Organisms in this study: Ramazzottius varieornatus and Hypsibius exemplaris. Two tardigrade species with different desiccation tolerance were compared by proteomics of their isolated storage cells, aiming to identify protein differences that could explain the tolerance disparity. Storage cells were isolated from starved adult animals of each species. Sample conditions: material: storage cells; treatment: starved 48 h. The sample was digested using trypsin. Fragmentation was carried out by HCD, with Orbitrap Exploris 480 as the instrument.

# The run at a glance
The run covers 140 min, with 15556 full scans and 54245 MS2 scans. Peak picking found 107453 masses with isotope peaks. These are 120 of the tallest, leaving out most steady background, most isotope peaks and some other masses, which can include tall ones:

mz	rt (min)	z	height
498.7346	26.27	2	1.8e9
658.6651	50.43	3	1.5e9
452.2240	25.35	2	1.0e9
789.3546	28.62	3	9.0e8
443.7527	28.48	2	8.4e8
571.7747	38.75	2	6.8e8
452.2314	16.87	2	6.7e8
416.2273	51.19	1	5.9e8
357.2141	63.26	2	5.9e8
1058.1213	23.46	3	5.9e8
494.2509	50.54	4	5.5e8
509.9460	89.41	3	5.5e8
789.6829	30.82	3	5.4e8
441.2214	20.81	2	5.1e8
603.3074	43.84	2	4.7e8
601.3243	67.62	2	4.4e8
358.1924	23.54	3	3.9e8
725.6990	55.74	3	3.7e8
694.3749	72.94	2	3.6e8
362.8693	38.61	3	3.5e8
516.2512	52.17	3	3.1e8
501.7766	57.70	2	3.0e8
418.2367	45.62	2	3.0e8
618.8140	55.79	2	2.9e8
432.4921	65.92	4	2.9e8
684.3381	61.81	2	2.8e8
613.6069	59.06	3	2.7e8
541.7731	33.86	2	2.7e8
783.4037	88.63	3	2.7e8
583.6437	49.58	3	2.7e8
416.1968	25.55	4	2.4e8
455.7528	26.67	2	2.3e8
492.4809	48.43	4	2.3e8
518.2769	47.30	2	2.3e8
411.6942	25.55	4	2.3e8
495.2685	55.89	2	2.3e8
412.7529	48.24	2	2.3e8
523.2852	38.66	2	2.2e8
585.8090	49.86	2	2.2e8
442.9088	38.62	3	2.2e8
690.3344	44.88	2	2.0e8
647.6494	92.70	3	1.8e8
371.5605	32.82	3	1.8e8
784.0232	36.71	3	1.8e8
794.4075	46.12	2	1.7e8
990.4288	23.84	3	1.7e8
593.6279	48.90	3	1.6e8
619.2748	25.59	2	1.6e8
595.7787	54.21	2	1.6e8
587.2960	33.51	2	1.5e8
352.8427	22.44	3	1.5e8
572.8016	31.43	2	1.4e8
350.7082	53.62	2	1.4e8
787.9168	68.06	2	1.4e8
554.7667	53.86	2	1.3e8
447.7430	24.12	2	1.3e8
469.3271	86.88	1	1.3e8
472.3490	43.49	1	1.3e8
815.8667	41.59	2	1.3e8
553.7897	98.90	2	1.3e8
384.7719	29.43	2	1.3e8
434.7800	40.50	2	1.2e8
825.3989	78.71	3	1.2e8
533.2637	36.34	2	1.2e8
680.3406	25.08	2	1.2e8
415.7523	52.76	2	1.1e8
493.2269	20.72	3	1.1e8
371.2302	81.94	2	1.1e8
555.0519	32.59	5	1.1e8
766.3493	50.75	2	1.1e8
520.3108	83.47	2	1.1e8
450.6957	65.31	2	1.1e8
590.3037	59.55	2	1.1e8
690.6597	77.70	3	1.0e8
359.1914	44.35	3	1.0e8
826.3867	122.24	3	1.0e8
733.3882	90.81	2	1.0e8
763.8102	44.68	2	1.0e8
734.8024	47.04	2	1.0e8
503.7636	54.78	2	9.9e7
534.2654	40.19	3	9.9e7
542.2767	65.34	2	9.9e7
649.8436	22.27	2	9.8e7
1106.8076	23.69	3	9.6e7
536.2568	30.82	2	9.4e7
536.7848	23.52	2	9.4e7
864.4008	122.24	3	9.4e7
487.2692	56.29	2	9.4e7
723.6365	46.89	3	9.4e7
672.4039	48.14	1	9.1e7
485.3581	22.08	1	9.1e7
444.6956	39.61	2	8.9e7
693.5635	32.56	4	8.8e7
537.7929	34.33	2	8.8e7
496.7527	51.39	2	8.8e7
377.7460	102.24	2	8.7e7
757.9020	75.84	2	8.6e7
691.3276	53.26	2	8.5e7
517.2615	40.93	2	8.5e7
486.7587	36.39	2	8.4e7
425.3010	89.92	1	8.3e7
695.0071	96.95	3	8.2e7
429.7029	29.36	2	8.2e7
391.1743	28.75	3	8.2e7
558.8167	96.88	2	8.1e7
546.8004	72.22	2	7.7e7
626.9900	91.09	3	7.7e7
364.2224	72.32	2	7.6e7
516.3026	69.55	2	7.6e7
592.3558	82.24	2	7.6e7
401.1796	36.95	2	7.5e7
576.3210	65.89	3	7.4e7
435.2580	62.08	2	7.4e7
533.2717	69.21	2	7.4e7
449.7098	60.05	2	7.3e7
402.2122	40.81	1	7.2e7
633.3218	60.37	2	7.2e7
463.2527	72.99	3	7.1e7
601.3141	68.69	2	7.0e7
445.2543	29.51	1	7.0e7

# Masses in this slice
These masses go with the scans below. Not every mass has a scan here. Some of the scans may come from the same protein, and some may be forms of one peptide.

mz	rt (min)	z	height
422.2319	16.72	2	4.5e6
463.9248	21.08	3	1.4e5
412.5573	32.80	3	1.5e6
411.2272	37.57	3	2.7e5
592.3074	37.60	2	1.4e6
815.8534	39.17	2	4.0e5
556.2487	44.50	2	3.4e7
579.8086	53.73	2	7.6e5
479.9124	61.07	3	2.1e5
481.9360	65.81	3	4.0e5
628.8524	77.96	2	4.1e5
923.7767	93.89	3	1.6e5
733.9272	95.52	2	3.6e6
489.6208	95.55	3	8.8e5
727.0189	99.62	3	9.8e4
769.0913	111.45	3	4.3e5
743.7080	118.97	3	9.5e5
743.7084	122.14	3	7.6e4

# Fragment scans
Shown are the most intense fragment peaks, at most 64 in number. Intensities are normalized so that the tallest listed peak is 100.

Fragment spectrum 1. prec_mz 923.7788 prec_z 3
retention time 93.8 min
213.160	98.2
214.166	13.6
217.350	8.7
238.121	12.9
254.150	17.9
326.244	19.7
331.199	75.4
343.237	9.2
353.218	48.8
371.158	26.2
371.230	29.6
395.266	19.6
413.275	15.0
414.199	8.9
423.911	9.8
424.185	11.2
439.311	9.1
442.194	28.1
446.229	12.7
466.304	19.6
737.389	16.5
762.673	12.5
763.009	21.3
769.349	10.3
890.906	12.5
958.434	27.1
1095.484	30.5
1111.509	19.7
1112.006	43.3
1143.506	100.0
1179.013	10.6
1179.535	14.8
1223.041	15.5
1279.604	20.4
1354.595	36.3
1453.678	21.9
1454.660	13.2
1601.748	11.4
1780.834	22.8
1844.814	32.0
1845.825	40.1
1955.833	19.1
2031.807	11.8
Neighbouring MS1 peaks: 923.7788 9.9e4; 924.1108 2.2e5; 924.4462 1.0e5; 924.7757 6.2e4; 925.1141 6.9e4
Fragment annotation: 1143.506 y21++, 213.160 b2, 331.199 y3, 1112.006 y21-CH4SO++ M+1, 1845.825 y16 M+1, 1354.595 y12, 1844.814 y16, 1095.484 y9, 442.194 internal PSADA, 958.434 y17++, 371.158 internal PSAD, 1453.678 y13, 326.244 b3, 1111.509 y21-CH4SO++, 466.304 b5-H2O, 395.266 b4-H2O, 737.389 y6, 413.275 b4, 446.229 y4, 1179.013 y22++
Best candidate: VIISAPSADAPM(+15.99)FVCGVNEDKYDPSK [85%]; or VIISAPSADAP(+15.99)MFVCGVNEDKYDPSK [5%]
Positional isomers that this scan does not fully resolve.

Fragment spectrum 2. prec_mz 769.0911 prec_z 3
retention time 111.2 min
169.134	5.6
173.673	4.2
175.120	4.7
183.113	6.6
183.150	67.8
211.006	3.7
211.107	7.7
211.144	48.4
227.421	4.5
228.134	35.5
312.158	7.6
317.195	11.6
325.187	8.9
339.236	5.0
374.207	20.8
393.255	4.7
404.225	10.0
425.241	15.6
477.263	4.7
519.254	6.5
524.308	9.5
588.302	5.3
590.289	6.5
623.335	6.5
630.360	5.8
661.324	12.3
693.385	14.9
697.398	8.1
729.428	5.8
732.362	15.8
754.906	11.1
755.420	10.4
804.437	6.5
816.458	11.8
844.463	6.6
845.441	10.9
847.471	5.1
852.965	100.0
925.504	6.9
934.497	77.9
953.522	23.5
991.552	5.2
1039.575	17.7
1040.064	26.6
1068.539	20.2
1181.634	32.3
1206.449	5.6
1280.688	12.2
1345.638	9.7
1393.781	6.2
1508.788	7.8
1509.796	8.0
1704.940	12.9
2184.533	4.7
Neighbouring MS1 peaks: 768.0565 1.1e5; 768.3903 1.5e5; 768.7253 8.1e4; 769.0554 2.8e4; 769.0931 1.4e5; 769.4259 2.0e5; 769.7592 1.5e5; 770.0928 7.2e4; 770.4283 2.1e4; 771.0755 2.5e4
Fragment annotation: 852.965 y16++, 934.497 y17++, 183.150 internal PI-CO, 211.144 internal PI, 228.134 b2, 1181.634 y11, 953.522 y9, 374.207 internal PIY, 1068.539 y10, 1039.575 y19++, 425.241 internal PVDL, 693.385 y19+++, 1704.940 y16, 1280.688 y12, 816.458 y8, 317.195 y3, 754.906 y14++, 524.308 internal PVDLV, 325.187 b3, 697.398 y13++, 1509.796 y14 M+1, 1508.788 y14, 211.107 b2-NH3, 312.158 internal PVD, 925.504 y17-H2O++, 844.463 y16-NH3++, 804.437 y15++, 1393.781 y13, 729.428 y7, 630.360 y6, 175.120 y1, 477.263 y9++
Best candidate: INPIYPVDLVIDHSVVVDAAR [99%]

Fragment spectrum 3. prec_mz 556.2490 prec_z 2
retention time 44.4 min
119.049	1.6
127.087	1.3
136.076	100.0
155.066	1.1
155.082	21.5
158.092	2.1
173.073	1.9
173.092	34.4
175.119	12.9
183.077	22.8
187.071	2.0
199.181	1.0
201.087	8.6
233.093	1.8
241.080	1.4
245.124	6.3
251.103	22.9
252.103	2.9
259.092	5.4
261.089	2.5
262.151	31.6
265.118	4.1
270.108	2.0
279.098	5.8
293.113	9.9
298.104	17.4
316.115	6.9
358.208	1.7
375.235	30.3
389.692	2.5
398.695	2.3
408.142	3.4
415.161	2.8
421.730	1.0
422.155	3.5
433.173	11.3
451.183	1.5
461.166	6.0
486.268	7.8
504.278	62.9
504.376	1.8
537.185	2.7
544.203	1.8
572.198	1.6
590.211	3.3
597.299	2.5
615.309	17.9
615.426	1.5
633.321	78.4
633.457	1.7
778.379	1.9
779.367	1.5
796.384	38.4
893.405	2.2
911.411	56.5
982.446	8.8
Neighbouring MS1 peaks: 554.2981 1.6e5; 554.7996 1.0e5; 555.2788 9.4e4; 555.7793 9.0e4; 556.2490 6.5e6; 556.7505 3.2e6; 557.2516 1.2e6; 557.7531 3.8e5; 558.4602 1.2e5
Fragment annotation: 136.076 imm. Y, 633.321 y5, 504.278 y4, 911.411 y7, 796.384 y6, 173.092 a2, 262.151 y2, 375.235 y3, 251.103 internal DY-CO, 183.077 b2-H2O, 615.309 y5-H2O, 298.104 b3-H2O, 175.119 y1, 293.113 internal YE, 982.446 y8, 201.087 b2, 486.268 y4-H2O, 316.115 b3, 245.124 y2-NH3, 461.166 b4-H2O, 279.098 internal DY, 259.092 internal EE, 265.118 internal YE-CO, 422.155 internal YEE, 408.142 internal DYE, 590.211 b5-H2O, 537.185 internal DYEE, 389.692 y6-H2O++, 398.695 y6++, 893.405 y7-H2O, 158.092 y1-NH3, 187.071 internal AD, 778.379 y6-H2O, 358.208 y3-NH3, 241.080 internal EE-H2O
Best candidate: EADYEEISR [99%]

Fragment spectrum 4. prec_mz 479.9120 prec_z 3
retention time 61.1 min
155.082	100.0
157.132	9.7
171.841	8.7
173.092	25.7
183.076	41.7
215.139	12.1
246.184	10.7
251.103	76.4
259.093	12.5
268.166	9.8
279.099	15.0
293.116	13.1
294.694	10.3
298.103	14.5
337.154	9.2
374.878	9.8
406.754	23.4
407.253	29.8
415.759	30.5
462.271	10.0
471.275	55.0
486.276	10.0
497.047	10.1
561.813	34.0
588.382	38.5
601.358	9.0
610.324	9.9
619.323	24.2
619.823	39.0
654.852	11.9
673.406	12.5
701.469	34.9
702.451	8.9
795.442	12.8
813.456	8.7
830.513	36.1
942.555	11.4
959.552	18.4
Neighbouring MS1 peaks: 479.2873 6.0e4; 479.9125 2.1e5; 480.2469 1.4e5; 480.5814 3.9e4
Relative to scan 3, this peptide measures about 326.23 Da heavier. Moved by the same mass, divided by the ion's charge: that scan's y2 to 588.382 (y5 here), y3 to 701.469 (y6 here), y4 to 830.513 (y7 here), y5 to 959.552 (y8 here), y6++ to 561.813 (y9++ here).
Fragment annotation: 251.103 internal DY-CO, 471.275 y8-H2O++, 183.076 b2-H2O, 588.382 y5, 830.513 y7, 701.469 y6, 561.813 y9++, 415.759 y7++, 407.253 y7-NH3++, 173.092 a2, 619.323 y10++, 406.754 y7-H2O++, 959.552 y8, 279.099 internal DY, 298.103 b3-H2O, 293.116 internal YE, 259.093 internal EE, 654.852 y11++, 246.184 y2, 294.694 y5++, 610.324 y10-H2O++, 374.878 y9+++
Best candidate: EADYEEISRVVK [99%]

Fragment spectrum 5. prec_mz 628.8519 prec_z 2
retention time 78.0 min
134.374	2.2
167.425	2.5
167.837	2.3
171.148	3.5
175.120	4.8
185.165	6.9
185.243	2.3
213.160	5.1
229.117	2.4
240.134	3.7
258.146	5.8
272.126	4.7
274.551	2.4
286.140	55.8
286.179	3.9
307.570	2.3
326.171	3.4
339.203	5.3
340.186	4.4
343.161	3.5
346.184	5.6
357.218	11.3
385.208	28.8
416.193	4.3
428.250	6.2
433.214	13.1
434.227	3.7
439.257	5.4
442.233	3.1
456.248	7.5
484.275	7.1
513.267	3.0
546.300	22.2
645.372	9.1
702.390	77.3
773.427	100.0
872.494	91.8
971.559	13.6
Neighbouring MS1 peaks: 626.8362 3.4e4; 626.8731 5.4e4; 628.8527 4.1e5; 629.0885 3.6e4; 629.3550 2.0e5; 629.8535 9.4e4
Fragment annotation: 773.427 y8, 872.494 y9, 702.390 y7, 286.140 b3, 385.208 b4, 546.300 y5, 971.559 y10, 433.214 y4, 645.372 y6, 484.275 b5, 185.165 internal LV-CO, 258.146 a3, 346.184 y3, 213.160 internal LV, 175.120 y1, 416.193 y4-NH3, 229.117 internal DL
Best candidate: GDLVVAGVLSGNR [99%]

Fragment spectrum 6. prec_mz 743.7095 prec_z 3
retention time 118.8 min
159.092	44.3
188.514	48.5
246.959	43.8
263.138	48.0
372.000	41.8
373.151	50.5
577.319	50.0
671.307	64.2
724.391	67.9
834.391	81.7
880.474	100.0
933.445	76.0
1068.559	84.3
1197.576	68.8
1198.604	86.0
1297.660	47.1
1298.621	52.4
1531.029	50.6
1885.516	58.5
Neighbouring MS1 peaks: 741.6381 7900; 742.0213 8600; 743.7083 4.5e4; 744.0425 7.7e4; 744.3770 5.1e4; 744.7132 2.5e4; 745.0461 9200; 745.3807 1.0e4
Fragment annotation: 880.474 y8, 1068.559 y10, 834.391 b8, 933.445 b9, 1197.576 y11, 724.391 y6, 671.307 b7, 373.151 b3, 577.319 y5, 263.138 internal VY, 159.092 imm. W
Best candidate: WGEAGAVYVVESTGVFTTIDK [90%]

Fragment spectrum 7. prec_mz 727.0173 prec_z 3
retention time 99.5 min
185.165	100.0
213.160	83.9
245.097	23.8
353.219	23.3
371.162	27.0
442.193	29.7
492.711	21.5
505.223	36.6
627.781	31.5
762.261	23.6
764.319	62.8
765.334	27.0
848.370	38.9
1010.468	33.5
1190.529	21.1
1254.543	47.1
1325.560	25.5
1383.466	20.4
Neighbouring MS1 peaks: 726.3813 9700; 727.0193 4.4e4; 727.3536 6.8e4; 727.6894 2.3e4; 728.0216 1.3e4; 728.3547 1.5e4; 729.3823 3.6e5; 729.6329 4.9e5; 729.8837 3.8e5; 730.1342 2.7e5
Against scan 1, this peptide measures about 590.28 Da lighter. The peaks in common include scan 1's b2. Moved by the same mass, divided by the ion's charge: scan 1's y12 to 764.319 (y7 here), y16 to 1254.543 (y11 here), y21++ to 848.370 (y16++ here).
Fragment annotation: 185.165 a2, 213.160 b2, 764.319 y7, 1254.543 y11, 848.370 y16++, 505.223 y4, 1010.468 y9, 627.781 y11++, 442.193 internal PSADA, 1325.560 y12
Best candidate: VIISAPSADAPM(+15.99)FVCGVNEDK [85%]

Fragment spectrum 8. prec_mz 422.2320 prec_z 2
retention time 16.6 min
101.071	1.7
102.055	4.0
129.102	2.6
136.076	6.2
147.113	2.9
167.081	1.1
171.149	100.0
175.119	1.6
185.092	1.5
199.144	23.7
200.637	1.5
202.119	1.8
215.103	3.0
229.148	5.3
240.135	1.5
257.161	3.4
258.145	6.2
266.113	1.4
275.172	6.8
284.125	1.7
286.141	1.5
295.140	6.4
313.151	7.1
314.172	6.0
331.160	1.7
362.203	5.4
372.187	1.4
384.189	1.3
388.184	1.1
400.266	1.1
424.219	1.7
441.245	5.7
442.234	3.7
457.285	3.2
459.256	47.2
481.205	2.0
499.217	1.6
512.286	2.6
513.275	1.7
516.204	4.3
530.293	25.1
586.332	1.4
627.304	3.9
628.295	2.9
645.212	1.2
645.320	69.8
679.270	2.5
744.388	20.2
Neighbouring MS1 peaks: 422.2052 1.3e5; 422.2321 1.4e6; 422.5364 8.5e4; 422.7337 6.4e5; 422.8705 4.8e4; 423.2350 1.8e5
Fragment annotation: 171.149 a2, 645.320 y6, 459.256 y4, 530.293 y5, 199.144 b2, 744.388 y7, 313.151 internal PSQ, 275.172 y2, 295.140 internal PSQ-H2O, 258.145 y2-NH3, 314.172 b3, 441.245 y4-H2O, 362.203 y3, 627.304 y6-H2O, 442.234 y4-NH3, 257.161 y2-H2O, 215.103 internal VD, 147.113 y1, 628.295 y6-NH3, 129.102 y1-H2O, 512.286 y5-H2O, 101.071 imm. Q, 284.125 internal DAP, 185.092 internal PS, 286.141 internal VDA, 384.189 internal APSQ, 167.081 internal PS-H2O
Best candidate: VVDAPSQK [99%]

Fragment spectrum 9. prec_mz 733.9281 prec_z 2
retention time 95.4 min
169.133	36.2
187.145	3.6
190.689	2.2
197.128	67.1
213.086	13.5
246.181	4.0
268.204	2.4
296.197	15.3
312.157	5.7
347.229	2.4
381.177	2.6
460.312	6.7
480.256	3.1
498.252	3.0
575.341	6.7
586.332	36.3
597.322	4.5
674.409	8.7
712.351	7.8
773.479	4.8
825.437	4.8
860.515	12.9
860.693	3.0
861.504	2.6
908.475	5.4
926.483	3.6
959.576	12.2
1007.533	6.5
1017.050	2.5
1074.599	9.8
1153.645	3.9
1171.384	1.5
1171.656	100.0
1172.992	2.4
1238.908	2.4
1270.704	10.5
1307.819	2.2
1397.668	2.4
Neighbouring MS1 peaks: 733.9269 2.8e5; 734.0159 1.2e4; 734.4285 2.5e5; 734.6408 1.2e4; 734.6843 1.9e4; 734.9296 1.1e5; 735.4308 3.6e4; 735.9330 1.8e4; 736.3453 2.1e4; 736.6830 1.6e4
Fragment annotation: 1171.656 y11, 197.128 b2, 586.332 y11++, 169.133 a2, 296.197 b3, 213.086 internal PD, 860.515 y8, 959.576 y9, 1074.599 y10, 674.409 y6, 575.341 y5, 460.312 y4, 1007.533 b10, 312.157 internal VPD, 773.479 y7, 597.322 internal PDVSVV, 246.181 y2, 1153.645 y11-H2O, 498.252 internal PDVSV, 268.204 a3, 347.229 y3
Best candidate: VPVPDVSVVDLTVK [99%]

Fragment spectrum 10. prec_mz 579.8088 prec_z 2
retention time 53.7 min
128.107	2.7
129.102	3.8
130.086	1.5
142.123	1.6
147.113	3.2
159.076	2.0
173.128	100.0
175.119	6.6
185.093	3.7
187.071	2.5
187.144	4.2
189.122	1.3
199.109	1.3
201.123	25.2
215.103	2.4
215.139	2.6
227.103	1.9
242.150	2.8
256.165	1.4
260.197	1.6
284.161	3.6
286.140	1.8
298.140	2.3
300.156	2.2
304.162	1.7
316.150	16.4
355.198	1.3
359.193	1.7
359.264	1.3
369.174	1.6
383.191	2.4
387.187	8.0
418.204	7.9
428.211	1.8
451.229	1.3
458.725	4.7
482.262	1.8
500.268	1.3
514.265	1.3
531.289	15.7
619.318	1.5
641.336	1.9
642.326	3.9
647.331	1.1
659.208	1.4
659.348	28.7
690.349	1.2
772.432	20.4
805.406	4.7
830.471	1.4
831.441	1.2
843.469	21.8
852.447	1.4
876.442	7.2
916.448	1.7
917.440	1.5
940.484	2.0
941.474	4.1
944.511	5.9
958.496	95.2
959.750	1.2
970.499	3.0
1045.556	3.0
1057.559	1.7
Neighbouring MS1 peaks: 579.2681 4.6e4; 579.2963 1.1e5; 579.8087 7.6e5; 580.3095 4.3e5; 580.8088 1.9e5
Fragment annotation: 173.128 a2, 958.496 y8, 659.348 y5, 201.123 b2, 843.469 y7, 772.432 y6, 316.150 b3, 531.289 y4, 387.187 b4, 418.204 y3, 175.119 y1, 941.474 y8-NH3, 642.326 y5-NH3, 242.150 internal LQ, 187.071 internal DA, 215.103 internal VD, 298.140 b3-H2O, 300.156 internal DAL, 940.484 y8-H2O, 159.076 internal DA-CO, 641.336 y5-H2O, 482.262 b5-H2O, 428.211 internal DALQ, 286.140 internal VDA, 1057.559 y9, 359.193 a4, 304.162 y2, 369.174 b4-H2O, 514.265 y4-NH3, 500.268 b5
Best candidate: TVDALQINER [99%]

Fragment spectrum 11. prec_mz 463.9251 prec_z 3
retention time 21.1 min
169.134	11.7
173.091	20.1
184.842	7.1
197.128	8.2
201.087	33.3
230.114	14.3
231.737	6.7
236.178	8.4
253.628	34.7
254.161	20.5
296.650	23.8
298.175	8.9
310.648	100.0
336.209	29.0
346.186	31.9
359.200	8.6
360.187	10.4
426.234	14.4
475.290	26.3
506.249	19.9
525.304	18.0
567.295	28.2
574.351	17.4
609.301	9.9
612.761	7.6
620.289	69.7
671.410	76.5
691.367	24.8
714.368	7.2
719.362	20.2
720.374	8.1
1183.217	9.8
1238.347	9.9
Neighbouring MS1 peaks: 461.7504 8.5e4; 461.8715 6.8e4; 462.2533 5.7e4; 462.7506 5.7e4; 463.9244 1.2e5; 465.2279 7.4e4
Fragment annotation: 310.648 b5++, 671.410 y6, 620.289 b5, 253.628 b4++, 336.209 y6++, 475.290 y4, 691.367 a6, 254.161 b2, 719.362 b6, 506.249 b4, 525.304 internal PVTQV, 574.351 y5, 426.234 internal PVTQ, 230.114 internal TQ, 169.134 internal VP-CO, 360.187 b6++, 298.175 internal PVT, 197.128 internal VP
Best candidate: RPHDNVPVTQVK [99%]

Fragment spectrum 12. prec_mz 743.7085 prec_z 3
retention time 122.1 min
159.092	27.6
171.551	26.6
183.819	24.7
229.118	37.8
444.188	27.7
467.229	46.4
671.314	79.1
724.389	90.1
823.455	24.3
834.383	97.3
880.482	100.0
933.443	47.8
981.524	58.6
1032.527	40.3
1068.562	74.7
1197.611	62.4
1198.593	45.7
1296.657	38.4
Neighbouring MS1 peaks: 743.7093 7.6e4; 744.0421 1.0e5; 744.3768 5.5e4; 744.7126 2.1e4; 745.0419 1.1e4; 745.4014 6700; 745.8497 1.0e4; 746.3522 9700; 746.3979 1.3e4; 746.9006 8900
The same precursor as scan 6, but 3 min later. Shared peaks include that scan's b7, b8, b9, y6, y8 and y10.
Fragment annotation: 880.482 y8, 834.383 b8, 724.389 y6, 671.314 b7, 1068.562 y10, 1197.611 y11, 981.524 y9, 933.443 b9, 1032.527 b10, 1296.657 y12, 229.118 internal VE, 444.188 b4, 159.092 imm. W, 823.455 y7
Best candidate: WGEAGAVYVVESTGVFTTIDK [99%]

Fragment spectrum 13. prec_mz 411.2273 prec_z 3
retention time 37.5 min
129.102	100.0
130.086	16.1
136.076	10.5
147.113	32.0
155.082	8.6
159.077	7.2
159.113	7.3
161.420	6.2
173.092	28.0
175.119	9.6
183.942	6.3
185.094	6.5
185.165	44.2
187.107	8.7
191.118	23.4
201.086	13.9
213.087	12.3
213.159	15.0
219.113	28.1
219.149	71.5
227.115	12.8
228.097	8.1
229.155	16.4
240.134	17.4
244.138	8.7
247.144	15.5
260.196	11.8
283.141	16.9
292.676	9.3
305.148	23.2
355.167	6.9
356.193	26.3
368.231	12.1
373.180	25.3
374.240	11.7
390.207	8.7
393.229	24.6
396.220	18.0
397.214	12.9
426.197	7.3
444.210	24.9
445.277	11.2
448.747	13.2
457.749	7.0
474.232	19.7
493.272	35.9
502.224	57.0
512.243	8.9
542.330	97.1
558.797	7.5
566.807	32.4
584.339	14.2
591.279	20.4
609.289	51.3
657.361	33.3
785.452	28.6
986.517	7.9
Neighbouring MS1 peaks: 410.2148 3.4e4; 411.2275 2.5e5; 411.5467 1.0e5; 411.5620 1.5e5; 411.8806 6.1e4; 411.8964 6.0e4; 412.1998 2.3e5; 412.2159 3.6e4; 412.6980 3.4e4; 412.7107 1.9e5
Fragment annotation: 129.102 y1-H2O, 542.330 y5, 219.149 a2, 493.272 y9++, 657.361 y6, 566.807 y10++, 147.113 y1, 785.452 y7, 444.210 internal AEKD, 393.229 y7++, 283.141 internal PAN, 130.086 y1-NH3, 247.144 b2, 448.747 y8-H2O++, 260.196 y2, 374.240 y3, 445.277 y4, 457.749 y8++
Best candidate: VFAEKDPANIK [99%]

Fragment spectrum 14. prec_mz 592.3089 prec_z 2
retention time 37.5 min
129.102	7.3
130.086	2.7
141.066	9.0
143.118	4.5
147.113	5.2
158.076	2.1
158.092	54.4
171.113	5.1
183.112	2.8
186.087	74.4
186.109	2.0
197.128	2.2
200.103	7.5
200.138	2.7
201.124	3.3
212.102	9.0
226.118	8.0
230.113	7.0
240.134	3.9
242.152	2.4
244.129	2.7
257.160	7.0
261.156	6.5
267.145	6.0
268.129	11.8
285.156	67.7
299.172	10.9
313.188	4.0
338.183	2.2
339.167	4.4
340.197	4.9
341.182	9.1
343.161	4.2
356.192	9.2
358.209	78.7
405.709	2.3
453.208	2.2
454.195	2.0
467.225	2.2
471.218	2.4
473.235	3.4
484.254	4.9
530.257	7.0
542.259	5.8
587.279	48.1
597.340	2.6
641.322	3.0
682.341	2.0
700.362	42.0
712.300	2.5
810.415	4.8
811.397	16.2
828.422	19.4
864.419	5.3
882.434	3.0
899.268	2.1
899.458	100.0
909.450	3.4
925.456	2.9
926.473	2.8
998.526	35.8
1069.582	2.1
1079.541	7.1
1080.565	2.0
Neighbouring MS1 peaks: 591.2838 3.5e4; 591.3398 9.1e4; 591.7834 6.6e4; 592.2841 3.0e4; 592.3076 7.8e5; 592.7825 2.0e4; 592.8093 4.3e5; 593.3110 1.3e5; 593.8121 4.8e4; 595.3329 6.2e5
Fragment annotation: 899.458 y9, 358.209 y3, 186.087 b2, 285.156 b3, 158.092 a2, 587.279 y6, 700.362 y7, 998.526 y10, 828.422 y8, 811.397 y8-NH3, 268.129 b3-NH3, 299.172 internal VAQ, 356.192 b4, 341.182 y3-NH3, 212.102 internal PN, 200.103 internal AQ, 129.102 y1-H2O, 530.257 y5, 257.160 a3, 261.156 y2, 267.145 b3-H2O, 147.113 y1, 171.113 internal AV, 484.254 b5, 340.197 y3-H2O, 810.415 y8-H2O, 143.118 internal AV-CO, 339.167 b4-NH3, 343.161 internal LGGD, 313.188 internal AQL, 473.235 y4, 882.434 y9-NH3, 244.129 y2-NH3, 130.086 y1-NH3, 597.340 b6, 242.152 internal QL, 405.709 y8-H2O++, 338.183 b4-H2O, 467.225 b5-NH3
Best candidate: NAVAQLGGDPNK [99%]

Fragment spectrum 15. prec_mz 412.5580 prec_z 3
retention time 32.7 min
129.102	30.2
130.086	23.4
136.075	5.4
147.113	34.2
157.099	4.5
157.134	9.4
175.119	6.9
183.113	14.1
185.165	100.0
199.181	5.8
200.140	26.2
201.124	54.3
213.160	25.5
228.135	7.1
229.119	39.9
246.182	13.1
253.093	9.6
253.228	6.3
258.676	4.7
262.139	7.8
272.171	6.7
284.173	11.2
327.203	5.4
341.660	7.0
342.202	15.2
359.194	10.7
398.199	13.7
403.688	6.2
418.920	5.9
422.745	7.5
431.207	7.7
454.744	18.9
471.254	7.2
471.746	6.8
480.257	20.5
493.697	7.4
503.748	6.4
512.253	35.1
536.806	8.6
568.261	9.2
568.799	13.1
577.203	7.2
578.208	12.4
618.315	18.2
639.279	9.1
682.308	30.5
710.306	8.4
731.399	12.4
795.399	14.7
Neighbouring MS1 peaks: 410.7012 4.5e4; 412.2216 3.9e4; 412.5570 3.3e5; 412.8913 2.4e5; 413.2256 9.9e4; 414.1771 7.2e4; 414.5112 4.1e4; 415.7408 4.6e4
Fragment annotation: 185.165 a2, 201.124 internal ID-CO, 229.119 internal ID, 512.253 y8++, 147.113 y1, 682.308 y5, 129.102 y1-H2O, 200.140 internal IN-CO, 213.160 b2, 130.086 y1-NH3, 480.257 y8-CH4SO++, 454.744 y7++, 618.315 y5-CH4SO, 342.202 internal IDL, 795.399 y6, 398.199 y6++, 568.799 y9++, 731.399 y6-CH4SO, 284.173 y2, 568.261 y4, 431.207 y3, 422.745 y7-CH4SO++, 228.135 internal IN, 341.660 y5++, 503.748 y8-NH3++
Best candidate: VIDLINHM(+15.99)HK [99%]

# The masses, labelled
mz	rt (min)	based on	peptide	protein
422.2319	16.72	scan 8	VVDAPSQK	Glyceraldehyde-3-phosphate dehydrogenase (A0A1D1VB48)
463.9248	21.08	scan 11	RPHDNVPVTQVK	Cytoplasmic aconitate hydratase (A0A1D1VMU0)
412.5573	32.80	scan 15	VIDLINHM(+15.99)HK	Glyceraldehyde-3-phosphate dehydrogenase (A0A1D1VB48)
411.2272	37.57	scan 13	VFAEKDPANIK	Glyceraldehyde-3-phosphate dehydrogenase (A0A1D1VB48)
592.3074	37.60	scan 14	NAVAQLGGDPNK	Cytoplasmic aconitate hydratase (A0A1D1VMU0)
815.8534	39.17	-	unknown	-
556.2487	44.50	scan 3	EADYEEISR	Glyceraldehyde-3-phosphate dehydrogenase (A0A1D1VB48)
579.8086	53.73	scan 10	TVDALQINER	Cytoplasmic aconitate hydratase (A0A1D1VMU0)
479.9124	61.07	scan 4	EADYEEISRVVK	Glyceraldehyde-3-phosphate dehydrogenase (A0A1D1VB48)
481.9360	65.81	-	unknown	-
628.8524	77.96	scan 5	GDLVVAGVLSGNR	Cytoplasmic aconitate hydratase (A0A1D1VMU0)
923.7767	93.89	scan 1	VIISAPSADAPM(+15.99)FVCGVNEDKYDPSK (site uncertain)	Glyceraldehyde-3-phosphate dehydrogenase (A0A1D1VB48)
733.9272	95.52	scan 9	VPVPDVSVVDLTVK	Glyceraldehyde-3-phosphate dehydrogenase (A0A1D1VB48)
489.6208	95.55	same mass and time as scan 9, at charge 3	VPVPDVSVVDLTVK	Glyceraldehyde-3-phosphate dehydrogenase (A0A1D1VB48)
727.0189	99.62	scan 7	VIISAPSADAPM(+15.99)FVCGVNEDK	Glyceraldehyde-3-phosphate dehydrogenase (A0A1D1VB48)
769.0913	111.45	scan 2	INPIYPVDLVIDHSVVVDAAR	Cytoplasmic aconitate hydratase (A0A1D1VMU0)
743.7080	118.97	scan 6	WGEAGAVYVVESTGVFTTIDK	Glyceraldehyde-3-phosphate dehydrogenase (A0A1D1VB48)
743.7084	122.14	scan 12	WGEAGAVYVVESTGVFTTIDK	Glyceraldehyde-3-phosphate dehydrogenase (A0A1D1VB48)

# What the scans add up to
- Scans 1, 3, 4, 6, 7, 8, 9, 12, 13 and 15: 9 peptides of Glyceraldehyde-3-phosphate dehydrogenase (RvY_09238-1, A0A1D1VB48). These scans cover residues 73-104, 116-141, 185-192, 233-246, 250-261 and 322-331 of its 336 residues.
- Scans 2, 5, 10, 11 and 14: 5 peptides of Cytoplasmic aconitate hydratase (RvY_12172-1, A0A1D1VMU0). These scans cover residues 106-148, 380-391 and 529-541 of its 895 residues.